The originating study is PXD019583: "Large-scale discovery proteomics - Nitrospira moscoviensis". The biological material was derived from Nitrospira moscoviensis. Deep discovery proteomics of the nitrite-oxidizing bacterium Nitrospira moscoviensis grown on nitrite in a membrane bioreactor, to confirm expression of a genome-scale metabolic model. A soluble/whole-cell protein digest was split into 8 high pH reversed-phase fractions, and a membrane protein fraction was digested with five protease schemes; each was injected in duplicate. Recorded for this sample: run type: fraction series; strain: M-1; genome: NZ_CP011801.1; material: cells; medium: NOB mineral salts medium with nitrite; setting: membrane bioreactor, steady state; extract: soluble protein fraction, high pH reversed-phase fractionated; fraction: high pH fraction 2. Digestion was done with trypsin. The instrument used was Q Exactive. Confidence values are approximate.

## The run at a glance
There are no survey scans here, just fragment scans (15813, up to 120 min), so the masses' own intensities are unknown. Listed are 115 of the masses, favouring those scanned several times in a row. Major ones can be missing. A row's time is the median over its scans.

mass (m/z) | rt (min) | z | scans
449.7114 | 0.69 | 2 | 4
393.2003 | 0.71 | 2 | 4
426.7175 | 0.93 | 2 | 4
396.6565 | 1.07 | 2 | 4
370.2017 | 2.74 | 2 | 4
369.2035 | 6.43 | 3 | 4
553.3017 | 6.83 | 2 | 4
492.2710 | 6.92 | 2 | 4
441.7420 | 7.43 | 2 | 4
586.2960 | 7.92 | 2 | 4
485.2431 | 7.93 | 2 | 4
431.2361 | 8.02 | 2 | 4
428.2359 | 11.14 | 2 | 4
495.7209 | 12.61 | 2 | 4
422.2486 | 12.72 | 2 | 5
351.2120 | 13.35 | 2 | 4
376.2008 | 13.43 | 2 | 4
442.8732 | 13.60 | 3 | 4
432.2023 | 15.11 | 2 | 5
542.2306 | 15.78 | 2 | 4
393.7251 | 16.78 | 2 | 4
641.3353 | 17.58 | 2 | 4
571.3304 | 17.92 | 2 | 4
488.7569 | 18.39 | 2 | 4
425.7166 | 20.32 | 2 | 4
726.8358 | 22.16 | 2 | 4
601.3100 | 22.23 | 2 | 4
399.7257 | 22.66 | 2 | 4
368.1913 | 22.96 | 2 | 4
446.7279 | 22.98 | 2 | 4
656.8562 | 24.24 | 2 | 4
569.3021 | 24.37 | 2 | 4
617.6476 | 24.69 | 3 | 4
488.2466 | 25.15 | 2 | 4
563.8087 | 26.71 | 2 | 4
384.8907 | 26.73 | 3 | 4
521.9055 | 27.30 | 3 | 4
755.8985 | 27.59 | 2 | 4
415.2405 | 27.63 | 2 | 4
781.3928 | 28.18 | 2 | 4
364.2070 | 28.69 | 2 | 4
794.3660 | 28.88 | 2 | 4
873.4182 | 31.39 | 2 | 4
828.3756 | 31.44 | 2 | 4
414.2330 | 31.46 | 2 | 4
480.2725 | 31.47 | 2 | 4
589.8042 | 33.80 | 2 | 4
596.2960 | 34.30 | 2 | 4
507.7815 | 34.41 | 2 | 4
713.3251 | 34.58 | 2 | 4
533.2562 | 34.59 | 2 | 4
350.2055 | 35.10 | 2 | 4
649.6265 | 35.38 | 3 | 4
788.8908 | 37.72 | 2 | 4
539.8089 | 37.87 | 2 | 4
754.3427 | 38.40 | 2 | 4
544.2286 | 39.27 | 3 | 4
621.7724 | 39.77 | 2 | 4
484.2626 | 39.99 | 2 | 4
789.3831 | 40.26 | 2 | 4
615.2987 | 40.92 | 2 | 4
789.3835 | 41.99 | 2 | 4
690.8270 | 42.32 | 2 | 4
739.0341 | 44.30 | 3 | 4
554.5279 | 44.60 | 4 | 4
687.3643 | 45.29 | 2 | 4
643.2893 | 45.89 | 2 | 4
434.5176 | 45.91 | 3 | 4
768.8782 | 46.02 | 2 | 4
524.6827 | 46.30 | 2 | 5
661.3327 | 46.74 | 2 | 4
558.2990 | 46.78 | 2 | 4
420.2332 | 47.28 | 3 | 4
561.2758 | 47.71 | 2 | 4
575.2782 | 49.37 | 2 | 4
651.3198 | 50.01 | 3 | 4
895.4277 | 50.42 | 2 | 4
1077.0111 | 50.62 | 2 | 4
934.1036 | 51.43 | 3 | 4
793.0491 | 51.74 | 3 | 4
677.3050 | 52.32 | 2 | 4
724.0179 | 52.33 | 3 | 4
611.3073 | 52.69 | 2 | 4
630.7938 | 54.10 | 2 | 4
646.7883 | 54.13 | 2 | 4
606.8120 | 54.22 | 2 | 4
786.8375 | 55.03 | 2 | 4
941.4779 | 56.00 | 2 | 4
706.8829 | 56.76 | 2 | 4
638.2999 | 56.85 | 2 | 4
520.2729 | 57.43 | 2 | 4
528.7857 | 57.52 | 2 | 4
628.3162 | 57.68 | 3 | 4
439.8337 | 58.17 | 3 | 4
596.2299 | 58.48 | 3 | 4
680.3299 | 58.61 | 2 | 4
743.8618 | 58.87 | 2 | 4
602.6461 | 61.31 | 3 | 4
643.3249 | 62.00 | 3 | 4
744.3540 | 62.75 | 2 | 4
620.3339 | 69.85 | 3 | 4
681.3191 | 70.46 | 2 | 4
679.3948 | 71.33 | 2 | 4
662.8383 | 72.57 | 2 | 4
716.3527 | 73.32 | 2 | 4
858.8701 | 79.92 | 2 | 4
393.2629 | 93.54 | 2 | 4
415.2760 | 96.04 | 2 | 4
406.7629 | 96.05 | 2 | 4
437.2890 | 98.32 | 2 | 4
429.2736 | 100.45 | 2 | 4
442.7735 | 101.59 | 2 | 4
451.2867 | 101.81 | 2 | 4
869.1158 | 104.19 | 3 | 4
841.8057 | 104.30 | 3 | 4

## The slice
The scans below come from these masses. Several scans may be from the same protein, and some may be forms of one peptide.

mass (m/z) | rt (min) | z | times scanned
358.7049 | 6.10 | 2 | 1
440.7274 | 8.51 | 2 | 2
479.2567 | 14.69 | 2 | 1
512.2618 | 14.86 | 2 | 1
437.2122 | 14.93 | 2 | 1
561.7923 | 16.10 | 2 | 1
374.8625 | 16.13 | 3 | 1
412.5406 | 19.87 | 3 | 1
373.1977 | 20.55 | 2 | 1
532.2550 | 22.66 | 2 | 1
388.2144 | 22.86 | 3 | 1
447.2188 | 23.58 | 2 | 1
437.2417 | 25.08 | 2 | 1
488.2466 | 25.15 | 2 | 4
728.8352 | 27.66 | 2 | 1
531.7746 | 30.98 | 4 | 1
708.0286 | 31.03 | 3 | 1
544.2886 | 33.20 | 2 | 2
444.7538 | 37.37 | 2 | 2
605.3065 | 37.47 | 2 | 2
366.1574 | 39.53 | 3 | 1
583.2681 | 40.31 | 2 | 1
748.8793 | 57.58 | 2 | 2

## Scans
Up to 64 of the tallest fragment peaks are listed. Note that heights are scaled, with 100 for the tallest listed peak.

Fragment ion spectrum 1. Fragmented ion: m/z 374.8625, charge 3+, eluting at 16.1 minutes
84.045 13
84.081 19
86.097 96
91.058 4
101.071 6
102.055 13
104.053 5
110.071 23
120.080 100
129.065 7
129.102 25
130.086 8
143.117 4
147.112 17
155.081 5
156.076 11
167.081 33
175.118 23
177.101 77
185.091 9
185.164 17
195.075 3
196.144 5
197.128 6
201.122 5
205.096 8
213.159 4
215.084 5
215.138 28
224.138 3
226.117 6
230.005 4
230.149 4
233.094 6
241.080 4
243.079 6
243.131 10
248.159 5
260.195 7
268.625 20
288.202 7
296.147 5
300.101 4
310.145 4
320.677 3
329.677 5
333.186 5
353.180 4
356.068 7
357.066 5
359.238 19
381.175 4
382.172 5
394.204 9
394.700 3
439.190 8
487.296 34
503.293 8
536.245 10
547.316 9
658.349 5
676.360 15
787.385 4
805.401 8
First choice: GFLEEGNKTK [99%]
Identified fragments: 84.045 [E-H2O immonium] | 84.081 [K-NH3 immonium] | 86.097 [L/I immonium] | 102.055 [E immonium] | 120.080 [F immonium] | 129.102 [y1-H2O+] | 130.086 [y1-NH3+] | 147.112 [y1+] | 177.101 [a2+] | 205.096 [b2+] | 215.138 [int LE-CO] | 230.149 [y2-H2O+] | 243.131 [int LE] | 248.159 [y2+] | 329.677 [y6-H2O++] | 547.316 [y5+] | 658.349 [y6-H2O+] | 676.360 [y6+] | 787.385 [y7-H2O+] | 805.401 [y7+]

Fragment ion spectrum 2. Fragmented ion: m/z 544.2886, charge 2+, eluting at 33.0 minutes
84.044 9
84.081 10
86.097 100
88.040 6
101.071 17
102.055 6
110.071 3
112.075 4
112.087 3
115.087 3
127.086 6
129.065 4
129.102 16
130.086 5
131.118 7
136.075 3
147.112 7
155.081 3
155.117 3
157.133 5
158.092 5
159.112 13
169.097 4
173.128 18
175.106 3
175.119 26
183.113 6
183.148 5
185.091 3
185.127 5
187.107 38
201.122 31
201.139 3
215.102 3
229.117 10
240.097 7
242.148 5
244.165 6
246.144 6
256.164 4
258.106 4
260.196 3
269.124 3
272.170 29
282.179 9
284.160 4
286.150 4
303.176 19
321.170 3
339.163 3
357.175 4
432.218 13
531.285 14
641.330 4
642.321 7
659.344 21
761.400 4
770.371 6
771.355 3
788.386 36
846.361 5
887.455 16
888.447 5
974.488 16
First choice: LSVEQVEQR [99%]
Identified fragments: 84.044 [E-H2O immonium] | 86.097 [L/I immonium] | 101.071 [Q immonium] | 102.055 [E immonium] | 112.087 [R-NH3 immonium] | 158.092 [y1-NH3+] | 159.112 [int SV-CO] | 169.097 [int SV-H2O] | 173.128 [a2+] | 175.119 [y1+] | 183.113 [b2-H2O+] | 187.107 [int SV] | 201.122 [b2+] | 229.117 [int VE] | 240.097 [int EQ-H2O] | 258.106 [int EQ] | 282.179 [b3-H2O+] | 286.150 [y2-NH3+] | 303.176 [y2+] | 321.170 [y5-H2O++] | 339.163 [int VEQ-H2O] | 357.175 [int VEQ] | 432.218 [y3+] | 531.285 [y4+] | 641.330 [y5-H2O+] | 642.321 [y5-NH3+] | 659.344 [y5+] | 770.371 [y6-H2O+] | 771.355 [y6-NH3+] | 788.386 [y6+] | 887.455 [y7+] | 974.488 [y8+]

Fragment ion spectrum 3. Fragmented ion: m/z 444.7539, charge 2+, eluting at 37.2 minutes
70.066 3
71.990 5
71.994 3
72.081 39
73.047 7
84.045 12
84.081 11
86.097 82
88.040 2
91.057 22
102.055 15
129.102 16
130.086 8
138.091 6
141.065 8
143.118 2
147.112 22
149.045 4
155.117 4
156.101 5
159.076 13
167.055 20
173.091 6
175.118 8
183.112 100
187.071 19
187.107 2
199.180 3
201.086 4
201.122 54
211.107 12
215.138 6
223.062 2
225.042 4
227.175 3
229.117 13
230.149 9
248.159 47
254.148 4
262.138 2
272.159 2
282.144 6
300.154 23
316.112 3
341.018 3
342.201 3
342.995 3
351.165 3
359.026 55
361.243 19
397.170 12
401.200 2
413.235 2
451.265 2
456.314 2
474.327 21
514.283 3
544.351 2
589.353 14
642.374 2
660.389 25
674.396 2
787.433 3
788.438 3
First choice: EVADLLTK [99%]
Identified fragments: 72.081 [V immonium] | 84.045 [E-H2O immonium] | 84.081 [K-NH3 immonium] | 86.097 [L/I immonium] | 88.040 [D immonium] | 102.055 [a1+] | 129.102 [y1-H2O+] | 130.086 [y1-NH3+] | 147.112 [y1+] | 159.076 [int AD-CO] | 187.071 [int AD] | 199.180 [int LL-CO] | 201.122 [a2+] | 211.107 [b2-H2O+] | 215.138 [int LT] | 227.175 [int LL] | 229.117 [b2+] | 230.149 [y2-H2O+] | 248.159 [y2+] | 272.159 [a3+] | 282.144 [b3-H2O+] | 300.154 [b3+] | 342.201 [int DLL] | 361.243 [y3+] | 397.170 [b4-H2O+] | 413.235 [int ADLL] | 456.314 [y4-H2O+] | 474.327 [y4+] | 589.353 [y5+] | 642.374 [y6-H2O+] | 660.389 [y6+]

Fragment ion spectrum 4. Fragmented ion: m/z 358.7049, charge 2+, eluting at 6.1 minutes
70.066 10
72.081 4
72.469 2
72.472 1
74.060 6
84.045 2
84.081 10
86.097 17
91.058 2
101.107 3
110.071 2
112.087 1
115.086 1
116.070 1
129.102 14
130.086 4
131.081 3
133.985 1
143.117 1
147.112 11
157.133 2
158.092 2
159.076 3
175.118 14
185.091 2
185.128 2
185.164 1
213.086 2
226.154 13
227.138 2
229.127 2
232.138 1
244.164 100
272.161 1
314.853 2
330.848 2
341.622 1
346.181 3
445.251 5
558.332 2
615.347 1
First choice: TGLVNGR [99%]
Identified fragments: 72.081 [V immonium] | 74.060 [a1+] | 86.097 [L/I immonium] | 112.087 [R-NH3 immonium] | 131.081 [a2+] | 158.092 [y1-NH3+] | 159.076 [b2+] | 175.118 [y1+] | 232.138 [y2+] | 244.164 [a3+] | 272.161 [b3+] | 346.181 [y3+] | 445.251 [y4+] | 558.332 [y5+] | 615.347 [y6+]

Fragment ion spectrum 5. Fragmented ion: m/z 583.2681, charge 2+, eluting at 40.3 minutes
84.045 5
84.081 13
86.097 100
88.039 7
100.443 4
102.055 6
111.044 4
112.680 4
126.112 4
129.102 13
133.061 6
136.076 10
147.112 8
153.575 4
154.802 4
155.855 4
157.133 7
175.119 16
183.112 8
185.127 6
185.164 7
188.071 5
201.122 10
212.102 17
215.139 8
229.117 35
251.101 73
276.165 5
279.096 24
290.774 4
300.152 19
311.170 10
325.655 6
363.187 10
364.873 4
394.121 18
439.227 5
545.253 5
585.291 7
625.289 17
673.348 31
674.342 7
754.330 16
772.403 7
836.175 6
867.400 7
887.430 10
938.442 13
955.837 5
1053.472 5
First choice: DYDVPNVSEK [95%]
Identified fragments: 84.045 [E-H2O immonium] | 84.081 [K-NH3 immonium] | 88.039 [a1+] | 102.055 [E immonium] | 129.102 [y1-H2O+] | 136.076 [Y immonium] | 147.112 [y1+] | 251.101 [a2+] | 279.096 [b2+] | 311.170 [int VPN] | 363.187 [y3+] | 394.121 [b3+] | 673.348 [y6+] | 772.403 [y7+] | 887.430 [y8+]
Likely interfering peptide: IDALEGEYTR [z=2] - 175.119 [y1+] | 229.117 [b2+] | 276.165 [y2+] | 300.152 [b3+] | 439.227 [y3+] | 625.289 [y5+] | 754.330 [y6+]

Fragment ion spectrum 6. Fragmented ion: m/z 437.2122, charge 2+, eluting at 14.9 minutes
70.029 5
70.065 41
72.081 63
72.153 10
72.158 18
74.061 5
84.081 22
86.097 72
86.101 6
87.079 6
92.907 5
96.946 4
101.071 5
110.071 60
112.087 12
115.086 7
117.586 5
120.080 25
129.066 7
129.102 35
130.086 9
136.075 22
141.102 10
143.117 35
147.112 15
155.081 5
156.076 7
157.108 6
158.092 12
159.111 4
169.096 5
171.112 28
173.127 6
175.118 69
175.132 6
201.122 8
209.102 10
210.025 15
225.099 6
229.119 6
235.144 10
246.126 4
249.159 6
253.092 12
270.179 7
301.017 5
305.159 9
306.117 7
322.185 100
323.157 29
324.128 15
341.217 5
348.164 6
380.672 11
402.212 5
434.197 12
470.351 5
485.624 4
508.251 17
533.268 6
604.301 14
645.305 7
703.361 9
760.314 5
First choice: LDHADFR [95%]
Identified fragments: 86.097 [L/I immonium] | 110.071 [H immonium] | 112.087 [R-NH3 immonium] | 120.080 [F immonium] | 157.108 [y1-H2O+] | 158.092 [y1-NH3+] | 175.118 [y1+] | 201.122 [a2+] | 209.102 [int HA] | 225.099 [int DH-CO] | 229.119 [b2+] | 253.092 [int DH] | 305.159 [y2-NH3+] | 322.185 [y2+] | 323.157 [y5++] | 324.128 [int DHA] | 348.164 [b3-H2O+] | 380.672 [y6++] | 508.251 [y4+] | 645.305 [y5+]
Likely interfering peptide: AVVAVGSDR [z=2] - 171.112 [b2+] | 270.179 [b3+] | 341.217 [b4+] | 434.197 [y4+] | 533.268 [y5+] | 604.301 [y6+]

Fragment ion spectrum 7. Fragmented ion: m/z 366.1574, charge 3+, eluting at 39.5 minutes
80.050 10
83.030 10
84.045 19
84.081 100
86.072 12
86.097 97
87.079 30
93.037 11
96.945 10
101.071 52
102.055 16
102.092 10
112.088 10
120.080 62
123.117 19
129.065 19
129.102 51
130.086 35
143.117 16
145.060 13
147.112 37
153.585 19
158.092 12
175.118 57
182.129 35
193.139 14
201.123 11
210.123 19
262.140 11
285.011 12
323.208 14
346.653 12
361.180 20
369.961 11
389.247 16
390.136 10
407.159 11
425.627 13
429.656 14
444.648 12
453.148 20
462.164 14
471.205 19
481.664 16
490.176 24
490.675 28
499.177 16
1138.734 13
First choice: none found

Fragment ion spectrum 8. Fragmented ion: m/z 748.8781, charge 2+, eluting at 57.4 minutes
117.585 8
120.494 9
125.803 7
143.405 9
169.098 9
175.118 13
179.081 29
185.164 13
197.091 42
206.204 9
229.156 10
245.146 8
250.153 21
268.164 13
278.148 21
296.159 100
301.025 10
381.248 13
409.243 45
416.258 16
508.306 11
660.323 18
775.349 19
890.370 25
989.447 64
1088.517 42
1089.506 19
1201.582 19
First choice: none found

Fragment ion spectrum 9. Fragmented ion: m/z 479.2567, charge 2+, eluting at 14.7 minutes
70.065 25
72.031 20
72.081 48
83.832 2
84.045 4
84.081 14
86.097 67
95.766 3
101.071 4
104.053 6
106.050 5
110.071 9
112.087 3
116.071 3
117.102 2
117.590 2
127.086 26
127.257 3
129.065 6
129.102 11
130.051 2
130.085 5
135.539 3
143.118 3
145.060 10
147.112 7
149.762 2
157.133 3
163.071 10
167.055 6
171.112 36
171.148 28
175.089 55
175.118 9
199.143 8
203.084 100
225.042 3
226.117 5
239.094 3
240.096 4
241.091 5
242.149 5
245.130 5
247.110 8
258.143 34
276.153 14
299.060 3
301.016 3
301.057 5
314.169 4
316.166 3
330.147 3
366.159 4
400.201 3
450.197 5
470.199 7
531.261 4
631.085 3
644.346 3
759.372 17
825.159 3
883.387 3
First choice: VVDLNNQR [95%]
Identified fragments: 72.081 [V immonium] | 84.045 [Q-NH3 immonium] | 86.097 [L/I immonium] | 101.071 [Q immonium] | 112.087 [R-NH3 immonium] | 171.148 [a2+] | 175.118 [y1+] | 199.143 [b2+] | 314.169 [b3+] | 531.261 [y4+] | 644.346 [y5+] | 759.372 [y6+]

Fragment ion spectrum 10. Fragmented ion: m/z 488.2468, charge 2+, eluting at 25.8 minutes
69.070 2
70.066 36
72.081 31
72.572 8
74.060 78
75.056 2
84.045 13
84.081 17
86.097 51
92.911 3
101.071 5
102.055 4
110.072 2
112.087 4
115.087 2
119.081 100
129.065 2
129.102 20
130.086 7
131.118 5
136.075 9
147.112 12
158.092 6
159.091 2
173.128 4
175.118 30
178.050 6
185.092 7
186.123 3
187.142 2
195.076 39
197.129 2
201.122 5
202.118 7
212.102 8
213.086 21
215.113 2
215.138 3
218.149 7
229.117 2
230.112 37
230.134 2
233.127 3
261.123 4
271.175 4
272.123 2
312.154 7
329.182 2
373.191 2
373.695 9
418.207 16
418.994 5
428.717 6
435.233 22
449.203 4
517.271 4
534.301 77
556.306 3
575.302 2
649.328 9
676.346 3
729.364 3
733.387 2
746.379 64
First choice: TQPDVPYR [99%]
Identified fragments: 70.066 [P immonium] | 72.081 [V immonium] | 74.060 [a1+] | 84.045 [Q-NH3 immonium] | 101.071 [Q immonium] | 112.087 [R-NH3 immonium] | 136.075 [Y immonium] | 158.092 [y1-NH3+] | 175.118 [y1+] | 197.129 [int VP] | 202.118 [a2+] | 212.102 [b2-H2O+] | 213.086 [b2-NH3+] | 230.112 [b2+] | 233.127 [int PY-CO] | 261.123 [int PY] | 312.154 [int PDV] | 373.695 [y6++] | 418.207 [y3-NH3+] | 428.717 [y7-H2O++] | 435.233 [y3+] | 517.271 [y4-NH3+] | 534.301 [y4+] | 649.328 [y5+] | 746.379 [y6+]

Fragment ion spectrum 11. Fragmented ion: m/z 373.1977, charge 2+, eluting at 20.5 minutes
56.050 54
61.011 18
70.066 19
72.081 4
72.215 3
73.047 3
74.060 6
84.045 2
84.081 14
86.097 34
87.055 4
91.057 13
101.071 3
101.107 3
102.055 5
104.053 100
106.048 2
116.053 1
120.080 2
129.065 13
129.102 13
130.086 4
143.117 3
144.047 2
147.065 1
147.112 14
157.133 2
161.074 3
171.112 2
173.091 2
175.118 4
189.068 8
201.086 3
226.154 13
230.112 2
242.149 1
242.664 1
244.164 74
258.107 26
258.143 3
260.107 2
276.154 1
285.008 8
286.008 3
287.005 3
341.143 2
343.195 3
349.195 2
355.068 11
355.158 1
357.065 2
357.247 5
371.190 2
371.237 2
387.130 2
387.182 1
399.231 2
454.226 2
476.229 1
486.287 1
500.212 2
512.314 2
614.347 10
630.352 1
First choice: MGAEIPK [99%]
Identified fragments: 70.066 [P immonium] | 84.045 [E-H2O immonium] | 84.081 [K-NH3 immonium] | 86.097 [L/I immonium] | 101.071 [int GA-CO] | 101.107 [K immonium] | 102.055 [E immonium] | 104.053 [M immonium] | 129.065 [int GA] | 129.102 [y1-H2O+] | 130.086 [y1-NH3+] | 147.112 [y1+] | 161.074 [a2+] | 173.091 [int AE-CO] | 189.068 [b2+] | 201.086 [int AE] | 226.154 [y2-H2O+] | 244.164 [y2+] | 258.107 [int GAE] | 260.107 [b3+] | 357.247 [y3+] | 371.190 [int GAEI] | 486.287 [y4+] | 614.347 [y6+]

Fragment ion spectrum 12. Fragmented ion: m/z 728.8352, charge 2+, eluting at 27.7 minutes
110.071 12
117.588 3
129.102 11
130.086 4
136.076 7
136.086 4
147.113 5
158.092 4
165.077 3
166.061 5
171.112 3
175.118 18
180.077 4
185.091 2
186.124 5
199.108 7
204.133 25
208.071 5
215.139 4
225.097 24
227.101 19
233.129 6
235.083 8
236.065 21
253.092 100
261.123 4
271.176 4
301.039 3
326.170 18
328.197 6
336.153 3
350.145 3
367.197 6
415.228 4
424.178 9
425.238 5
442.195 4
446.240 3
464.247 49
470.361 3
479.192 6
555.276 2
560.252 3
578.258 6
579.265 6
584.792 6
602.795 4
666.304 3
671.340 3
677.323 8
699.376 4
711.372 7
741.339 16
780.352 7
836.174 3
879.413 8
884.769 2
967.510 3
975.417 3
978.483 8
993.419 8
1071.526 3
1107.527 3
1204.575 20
First choice: DHPEVVNSDPYGK [99%]
Identified fragments: 110.071 [H immonium] | 129.102 [y1-H2O+] | 130.086 [y1-NH3+] | 136.076 [Y immonium] | 147.113 [y1+] | 186.124 [y2-H2O+] | 199.108 [int PE-CO] | 204.133 [y2+] | 225.097 [a2+] | 227.101 [int PE] | 233.129 [int PY-CO] | 235.083 [b2-H2O+] | 253.092 [b2+] | 261.123 [int PY] | 326.170 [int PEV] | 350.145 [b3+] | 367.197 [y3+] | 425.238 [int PEVV] | 446.240 [y4-H2O+] | 464.247 [y4+] | 479.192 [b4+] | 560.252 [b5-H2O+] | 578.258 [b5+] | 602.795 [y11++] | 666.304 [y6+] | 677.323 [b6+] | 780.352 [y7+] | 879.413 [y8+] | 975.417 [b9-H2O+] | 978.483 [y9+] | 993.419 [b9+] | 1107.527 [y10+] | 1204.575 [y11+]

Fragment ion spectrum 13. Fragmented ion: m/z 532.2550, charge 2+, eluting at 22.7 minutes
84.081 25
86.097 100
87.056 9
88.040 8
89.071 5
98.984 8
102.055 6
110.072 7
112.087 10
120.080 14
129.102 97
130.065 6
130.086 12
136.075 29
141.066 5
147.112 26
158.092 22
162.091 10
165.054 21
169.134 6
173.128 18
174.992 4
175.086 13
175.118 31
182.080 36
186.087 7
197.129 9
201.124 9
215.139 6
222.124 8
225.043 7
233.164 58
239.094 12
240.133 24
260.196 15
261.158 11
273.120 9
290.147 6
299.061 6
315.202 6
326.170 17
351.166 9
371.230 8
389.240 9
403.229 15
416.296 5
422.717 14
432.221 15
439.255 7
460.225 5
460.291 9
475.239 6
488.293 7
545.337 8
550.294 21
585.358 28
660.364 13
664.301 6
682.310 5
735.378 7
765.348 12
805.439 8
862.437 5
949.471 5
First choice: LSEGHSATVY [90%]
Identified fragments: 86.097 [L/I immonium] | 102.055 [E immonium] | 110.072 [H immonium] | 136.075 [Y immonium] | 173.128 [a2+] | 182.080 [y1+] | 201.124 [b2+] | 664.301 [b7-H2O+] | 682.310 [b7+] | 765.348 [b8-H2O+]

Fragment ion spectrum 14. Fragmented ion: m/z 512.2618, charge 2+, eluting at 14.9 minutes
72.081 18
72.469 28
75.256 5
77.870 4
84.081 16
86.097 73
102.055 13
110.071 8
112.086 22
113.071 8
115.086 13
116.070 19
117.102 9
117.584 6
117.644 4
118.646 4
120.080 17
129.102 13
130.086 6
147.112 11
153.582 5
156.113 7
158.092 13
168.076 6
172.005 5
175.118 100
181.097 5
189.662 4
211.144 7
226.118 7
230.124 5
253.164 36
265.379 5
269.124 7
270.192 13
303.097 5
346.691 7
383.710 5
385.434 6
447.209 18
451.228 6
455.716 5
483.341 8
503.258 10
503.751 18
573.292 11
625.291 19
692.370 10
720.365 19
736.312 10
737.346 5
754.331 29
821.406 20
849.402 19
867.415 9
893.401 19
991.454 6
First choice: LRESSFER [99%]
Identified fragments: 86.097 [L/I immonium] | 102.055 [E immonium] | 112.086 [R-NH3 immonium] | 120.080 [F immonium] | 158.092 [y1-NH3+] | 175.118 [y1+] | 253.164 [b2-NH3+] | 270.192 [b2+] | 447.209 [y7-NH3++] | 451.228 [y3+] | 455.716 [y7++] | 503.258 [p-H2O++] | 503.751 [p-NH3++] | 573.292 [b5+] | 625.291 [y5+] | 692.370 [a6+] | 720.365 [b6+] | 736.312 [y6-H2O+] | 754.331 [y6+] | 821.406 [a7+] | 849.402 [b7+] | 893.401 [y7-NH3+]

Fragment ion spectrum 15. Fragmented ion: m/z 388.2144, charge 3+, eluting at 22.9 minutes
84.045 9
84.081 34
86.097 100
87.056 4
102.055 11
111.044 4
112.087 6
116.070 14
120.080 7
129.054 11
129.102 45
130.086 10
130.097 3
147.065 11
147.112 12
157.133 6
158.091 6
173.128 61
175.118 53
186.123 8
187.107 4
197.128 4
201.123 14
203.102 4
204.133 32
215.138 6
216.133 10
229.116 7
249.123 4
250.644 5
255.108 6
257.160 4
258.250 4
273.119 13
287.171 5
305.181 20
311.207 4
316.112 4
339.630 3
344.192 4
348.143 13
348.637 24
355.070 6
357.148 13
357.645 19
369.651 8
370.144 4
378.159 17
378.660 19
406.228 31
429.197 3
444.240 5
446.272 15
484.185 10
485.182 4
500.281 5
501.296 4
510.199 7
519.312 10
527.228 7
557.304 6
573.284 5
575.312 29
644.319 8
First choice: SKIDEALTTGK [99%]
Identified fragments: 84.045 [E-H2O immonium] | 84.081 [K-NH3 immonium] | 86.097 [L/I immonium] | 102.055 [E immonium] | 129.102 [y1-H2O+] | 130.086 [y1-NH3+] | 147.112 [y1+] | 186.123 [y2-H2O+] | 187.107 [y2-NH3+] | 204.133 [y2+] | 216.133 [b2+] | 287.171 [y3-H2O+] | 305.181 [y3+] | 311.207 [b3-H2O+] | 316.112 [int DEA] | 406.228 [y4+] | 429.197 [int IDEA] | 444.240 [b4+] | 501.296 [y5-H2O+] | 519.312 [y5+] | 573.284 [b5+] | 644.319 [b6+]

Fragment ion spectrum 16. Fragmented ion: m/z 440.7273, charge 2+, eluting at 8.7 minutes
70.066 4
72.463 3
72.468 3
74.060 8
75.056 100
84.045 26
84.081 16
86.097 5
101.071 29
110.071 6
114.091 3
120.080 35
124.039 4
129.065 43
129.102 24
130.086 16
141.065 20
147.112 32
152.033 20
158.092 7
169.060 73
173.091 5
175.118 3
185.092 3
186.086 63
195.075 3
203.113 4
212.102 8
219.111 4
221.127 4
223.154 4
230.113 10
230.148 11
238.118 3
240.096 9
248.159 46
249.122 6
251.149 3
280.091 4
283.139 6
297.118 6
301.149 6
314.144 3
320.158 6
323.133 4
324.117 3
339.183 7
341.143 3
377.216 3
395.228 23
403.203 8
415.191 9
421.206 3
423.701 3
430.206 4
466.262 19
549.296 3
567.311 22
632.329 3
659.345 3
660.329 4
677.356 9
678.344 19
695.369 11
First choice: GQQTAFTK [99%]
Identified fragments: 74.060 [T immonium] | 84.045 [Q-NH3 immonium] | 84.081 [K-NH3 immonium] | 101.071 [Q immonium] | 120.080 [F immonium] | 129.102 [y1-H2O+] | 130.086 [y1-NH3+] | 147.112 [y1+] | 158.092 [a2+] | 169.060 [b2-NH3+] | 173.091 [int TA] | 186.086 [b2+] | 212.102 [int QT-H2O] | 219.111 [int AF] | 221.127 [int FT-CO] | 230.113 [int QT] | 230.148 [y2-H2O+] | 248.159 [y2+] | 249.122 [int FT] | 283.139 [int QTA-H2O] | 297.118 [b3-NH3+] | 301.149 [int QTA] | 314.144 [b3+] | 320.158 [int TAF] | 339.183 [y6-H2O++] | 377.216 [y3-H2O+] | 395.228 [y3+] | 415.191 [b4+] | 421.206 [int TAFT] | 466.262 [y4+] | 549.296 [y5-H2O+] | 567.311 [y5+] | 677.356 [y6-H2O+] | 678.344 [y6-NH3+] | 695.369 [y6+]

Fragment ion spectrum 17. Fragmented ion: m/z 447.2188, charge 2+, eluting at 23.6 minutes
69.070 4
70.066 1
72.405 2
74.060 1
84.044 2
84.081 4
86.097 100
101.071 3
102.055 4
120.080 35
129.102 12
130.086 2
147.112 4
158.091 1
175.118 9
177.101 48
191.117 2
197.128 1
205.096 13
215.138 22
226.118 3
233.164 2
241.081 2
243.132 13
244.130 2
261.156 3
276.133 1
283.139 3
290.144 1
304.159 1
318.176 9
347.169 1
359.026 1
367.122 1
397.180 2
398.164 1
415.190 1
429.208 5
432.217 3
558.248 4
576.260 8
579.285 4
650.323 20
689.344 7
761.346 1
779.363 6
First choice: GFLEEGNK [99%]
Identified fragments: 84.044 [E-H2O immonium] | 84.081 [K-NH3 immonium] | 86.097 [L/I immonium] | 102.055 [E immonium] | 120.080 [F immonium] | 129.102 [y1-H2O+] | 130.086 [y1-NH3+] | 147.112 [y1+] | 177.101 [a2+] | 205.096 [b2+] | 215.138 [int LE-CO] | 243.132 [int LE] | 244.130 [y2-NH3+] | 261.156 [y2+] | 318.176 [b3+] | 429.208 [b4-H2O+] | 558.248 [b5-H2O+] | 576.260 [b5+] | 689.344 [y6+]

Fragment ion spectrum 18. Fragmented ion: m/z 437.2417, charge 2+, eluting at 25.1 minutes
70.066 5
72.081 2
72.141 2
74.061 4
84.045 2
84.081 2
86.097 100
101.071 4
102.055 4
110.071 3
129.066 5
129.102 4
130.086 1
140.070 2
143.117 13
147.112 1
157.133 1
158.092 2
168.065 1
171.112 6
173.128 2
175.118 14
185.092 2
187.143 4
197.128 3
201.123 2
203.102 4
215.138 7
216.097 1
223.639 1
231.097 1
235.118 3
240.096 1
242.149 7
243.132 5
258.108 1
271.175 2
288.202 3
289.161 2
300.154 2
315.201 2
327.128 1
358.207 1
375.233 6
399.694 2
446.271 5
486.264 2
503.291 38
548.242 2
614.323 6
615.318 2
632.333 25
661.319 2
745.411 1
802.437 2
First choice: AGLEGASLR [99%]
Identified fragments: 84.045 [E-H2O immonium] | 86.097 [L/I immonium] | 101.071 [a2+] | 102.055 [E immonium] | 129.066 [b2+] | 143.117 [int GL-CO] | 158.092 [y1-NH3+] | 171.112 [int GL] | 173.128 [int SL-CO] | 175.118 [y1+] | 201.123 [int SL] | 215.138 [int LE-CO] | 216.097 [int GAS] | 223.639 [y4++] | 240.096 [int EGA-H2O] | 242.149 [b3+] | 243.132 [int LE] | 258.108 [int EGA] | 271.175 [y2-NH3+] | 288.202 [y2+] | 300.154 [int GLE] | 358.207 [y3-NH3+] | 375.233 [y3+] | 446.271 [y4+] | 486.264 [y5-NH3+] | 503.291 [y5+] | 614.323 [y6-H2O+] | 632.333 [y6+] | 745.411 [y7+] | 802.437 [y8+]

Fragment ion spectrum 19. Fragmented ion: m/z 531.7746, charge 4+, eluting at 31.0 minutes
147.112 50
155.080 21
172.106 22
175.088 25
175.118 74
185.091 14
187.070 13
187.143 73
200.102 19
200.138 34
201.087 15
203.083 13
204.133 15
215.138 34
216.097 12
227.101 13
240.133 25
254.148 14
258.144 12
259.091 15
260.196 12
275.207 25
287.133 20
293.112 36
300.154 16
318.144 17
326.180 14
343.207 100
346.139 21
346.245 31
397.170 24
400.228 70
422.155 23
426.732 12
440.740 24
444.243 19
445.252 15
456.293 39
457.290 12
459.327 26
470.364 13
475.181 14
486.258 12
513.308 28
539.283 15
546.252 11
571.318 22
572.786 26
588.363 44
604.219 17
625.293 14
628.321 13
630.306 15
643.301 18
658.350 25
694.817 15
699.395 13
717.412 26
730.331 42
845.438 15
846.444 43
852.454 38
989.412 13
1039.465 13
First choice: EKIDAAPSNTKDPPSDLPAR isolated at M+2 [90%]
Identified fragments: 172.106 [y3++] | 175.118 [y1+] | 240.133 [b2-H2O+] | 258.144 [b2+] | 300.154 [int IDA] | 326.180 [y3-NH3+] | 343.207 [y3+] | 397.170 [int DPPS] | 426.732 [y8++] | 456.293 [y4+] | 486.258 [b4+] | 539.283 [b5-H2O+] | 571.318 [y5+] | 628.321 [b6+] | 643.301 [int PSNTKD] | 658.350 [y6+] | 852.454 [y8+]

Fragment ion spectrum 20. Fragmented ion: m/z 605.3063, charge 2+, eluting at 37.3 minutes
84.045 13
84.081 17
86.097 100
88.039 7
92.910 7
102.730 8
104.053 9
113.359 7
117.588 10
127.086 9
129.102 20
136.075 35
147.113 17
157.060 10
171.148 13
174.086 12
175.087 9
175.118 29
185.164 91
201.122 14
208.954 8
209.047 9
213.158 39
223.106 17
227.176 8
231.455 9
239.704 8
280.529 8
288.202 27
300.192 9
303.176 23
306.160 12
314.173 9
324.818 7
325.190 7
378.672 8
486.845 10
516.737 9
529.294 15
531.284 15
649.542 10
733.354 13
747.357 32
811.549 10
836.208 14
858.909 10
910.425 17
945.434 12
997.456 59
First choice: VLSYSEVEQR [99%]
Identified fragments: 84.045 [E-H2O immonium] | 86.097 [L/I immonium] | 136.075 [Y immonium] | 175.118 [y1+] | 185.164 [a2+] | 201.122 [int LS] | 213.158 [b2+] | 300.192 [b3+] | 303.176 [y2+] | 531.284 [y4+] | 747.357 [y6+] | 910.425 [y7+] | 997.456 [y8+]

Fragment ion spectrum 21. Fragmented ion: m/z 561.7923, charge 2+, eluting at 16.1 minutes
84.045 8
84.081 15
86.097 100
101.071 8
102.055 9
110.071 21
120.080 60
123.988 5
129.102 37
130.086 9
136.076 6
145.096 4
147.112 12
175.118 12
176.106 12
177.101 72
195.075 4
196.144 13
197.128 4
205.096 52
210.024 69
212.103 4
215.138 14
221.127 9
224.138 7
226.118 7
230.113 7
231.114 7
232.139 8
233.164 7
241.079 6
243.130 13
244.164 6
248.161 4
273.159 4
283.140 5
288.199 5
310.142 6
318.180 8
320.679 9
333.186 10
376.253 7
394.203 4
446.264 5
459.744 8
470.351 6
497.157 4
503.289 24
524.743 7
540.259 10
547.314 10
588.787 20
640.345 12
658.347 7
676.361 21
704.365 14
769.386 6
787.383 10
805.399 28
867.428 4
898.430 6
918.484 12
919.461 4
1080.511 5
Same neutral mass as scan 1, at another charge and at about the same time. Recurring here: scan 1's b2+, y1+, y2+, y5+, y6+ and y7+.
First choice: GFLEEGNKTK [99%]
Identified fragments: 84.045 [E-H2O immonium] | 84.081 [K-NH3 immonium] | 86.097 [L/I immonium] | 102.055 [E immonium] | 120.080 [F immonium] | 129.102 [y1-H2O+] | 130.086 [y1-NH3+] | 147.112 [y1+] | 177.101 [a2+] | 205.096 [b2+] | 215.138 [int LE-CO] | 243.130 [int LE] | 248.161 [y2+] | 318.180 [b3+] | 376.253 [y3+] | 394.203 [y7-H2O++] | 459.744 [y8++] | 547.314 [y5+] | 658.347 [y6-H2O+] | 676.361 [y6+] | 787.383 [y7-H2O+] | 805.399 [y7+] | 918.484 [y8+]

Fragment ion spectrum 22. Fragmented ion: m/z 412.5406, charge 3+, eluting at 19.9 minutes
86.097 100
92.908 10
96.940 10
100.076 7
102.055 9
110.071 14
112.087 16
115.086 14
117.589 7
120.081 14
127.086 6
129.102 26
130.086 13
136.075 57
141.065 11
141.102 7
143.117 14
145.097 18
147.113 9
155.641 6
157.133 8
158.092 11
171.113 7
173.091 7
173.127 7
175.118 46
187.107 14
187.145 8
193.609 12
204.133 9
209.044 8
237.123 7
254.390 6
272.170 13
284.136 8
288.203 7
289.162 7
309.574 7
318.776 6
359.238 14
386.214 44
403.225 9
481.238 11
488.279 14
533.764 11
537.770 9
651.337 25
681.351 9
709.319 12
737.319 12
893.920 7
First choice: TDRYGGSIPNR [90%]
Identified fragments: 86.097 [L/I immonium] | 112.087 [R-NH3 immonium] | 136.075 [Y immonium] | 158.092 [y1-NH3+] | 175.118 [y1+] | 193.609 [y3++] | 289.162 [y2+] | 386.214 [y3+] | 709.319 [a7+] | 737.319 [b7+]

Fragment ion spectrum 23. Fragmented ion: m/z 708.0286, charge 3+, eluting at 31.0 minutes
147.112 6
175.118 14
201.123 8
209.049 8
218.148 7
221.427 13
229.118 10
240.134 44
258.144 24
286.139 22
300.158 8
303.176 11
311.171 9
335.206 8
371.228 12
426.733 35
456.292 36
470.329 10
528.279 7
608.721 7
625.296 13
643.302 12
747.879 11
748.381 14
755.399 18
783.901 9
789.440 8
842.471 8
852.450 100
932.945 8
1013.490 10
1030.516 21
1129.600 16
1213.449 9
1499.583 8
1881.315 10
First choice: EKIDAAPSNTKDPPSDLPAR [90%]
Identified fragments: 175.118 [y1+] | 201.123 [int ID-CO] | 229.118 [int ID] | 240.134 [b2-H2O+] | 258.144 [b2+] | 371.228 [b3+] | 426.733 [y8++] | 456.292 [y4+] | 528.279 [int PSNTK] | 643.302 [int PSNTKD] | 747.879 [y14++] | 748.381 [y14++ iso1] | 755.399 [y7+] | 852.450 [y8+]

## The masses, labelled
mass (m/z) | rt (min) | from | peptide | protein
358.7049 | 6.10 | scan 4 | TGLVNGR | pepP
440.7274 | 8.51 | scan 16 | GQQTAFTK | Pentapeptide repeat protein (A0A0K2GGY8)
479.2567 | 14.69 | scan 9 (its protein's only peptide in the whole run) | VVDLNNQR | cstA (rests on one peptide)
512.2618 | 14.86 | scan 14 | LRESSFER | Pentapeptide repeat protein (A0A0K2GGY8)
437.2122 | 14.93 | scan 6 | LDHADFR | Pentapeptide repeat protein (A0A0K2GGY8)
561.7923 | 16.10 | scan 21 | GFLEEGNKTK | infC
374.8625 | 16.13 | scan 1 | GFLEEGNKTK | infC
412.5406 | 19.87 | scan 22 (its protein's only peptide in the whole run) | TDRYGGSIPNR | nemA (rests on one peptide)
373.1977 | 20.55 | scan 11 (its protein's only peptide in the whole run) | MGAEIPK | cobI (rests on one peptide)
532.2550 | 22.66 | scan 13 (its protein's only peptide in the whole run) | LSEGHSATVY | Uncharacterized protein (A0A0K2G7X9) (rests on one peptide)
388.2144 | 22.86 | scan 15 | SKIDEALTTGK | hflK
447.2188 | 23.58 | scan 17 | GFLEEGNK | infC
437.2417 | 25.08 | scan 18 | AGLEGASLR | Pentapeptide repeat protein (A0A0K2GGY8)
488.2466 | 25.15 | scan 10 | TQPDVPYR | Uncharacterized protein (A0A0K2G937)
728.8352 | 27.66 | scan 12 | DHPEVVNSDPYGK | gcvH
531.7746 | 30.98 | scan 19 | EKIDAAPSNTKDPPSDLPAR isolated at M+2 | Uncharacterized protein (A0A0K2GFJ7)
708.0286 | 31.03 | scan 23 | EKIDAAPSNTKDPPSDLPAR | Uncharacterized protein (A0A0K2GFJ7)
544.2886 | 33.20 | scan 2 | LSVEQVEQR | Uncharacterized protein (A0A0K2G937)
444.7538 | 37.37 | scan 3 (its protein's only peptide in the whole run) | EVADLLTK | ACT domain-containing protein (A0A0K2GCP3) (rests on one peptide)
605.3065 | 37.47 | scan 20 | VLSYSEVEQR | pepP
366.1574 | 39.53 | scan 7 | unassigned | -
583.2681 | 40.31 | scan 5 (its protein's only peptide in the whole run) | DYDVPNVSEK | UDP-N-acetylglucosamine 2-epimerase (A0A0K2GG94) (rests on one peptide)
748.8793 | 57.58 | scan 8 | unassigned | -

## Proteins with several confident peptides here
- Scans 1, 17 and 21: 2 peptides of Translation initiation factor IF-3 (infC, A0A0K2G714). These scans cover residues 102-111 of its 163 residues.
- Scans 2 and 10: 2 peptides of Uncharacterized protein (NITMOv2_0686, A0A0K2G937). These scans cover residues 23-31 and 81-88 of its 138 residues.
- Scans 4 and 20: 2 peptides of Xaa-Pro aminopeptidase (pepP, A0A0K2GFL6). These scans cover residues 68-77 and 302-308 of its 383 residues.
- Scans 6, 14, 16 and 18: 4 peptides of Pentapeptide repeat protein (NITMOv2_3836, A0A0K2GGY8). These scans cover residues 90-98, 162-169, 317-323 and 337-344 of its 468 residues.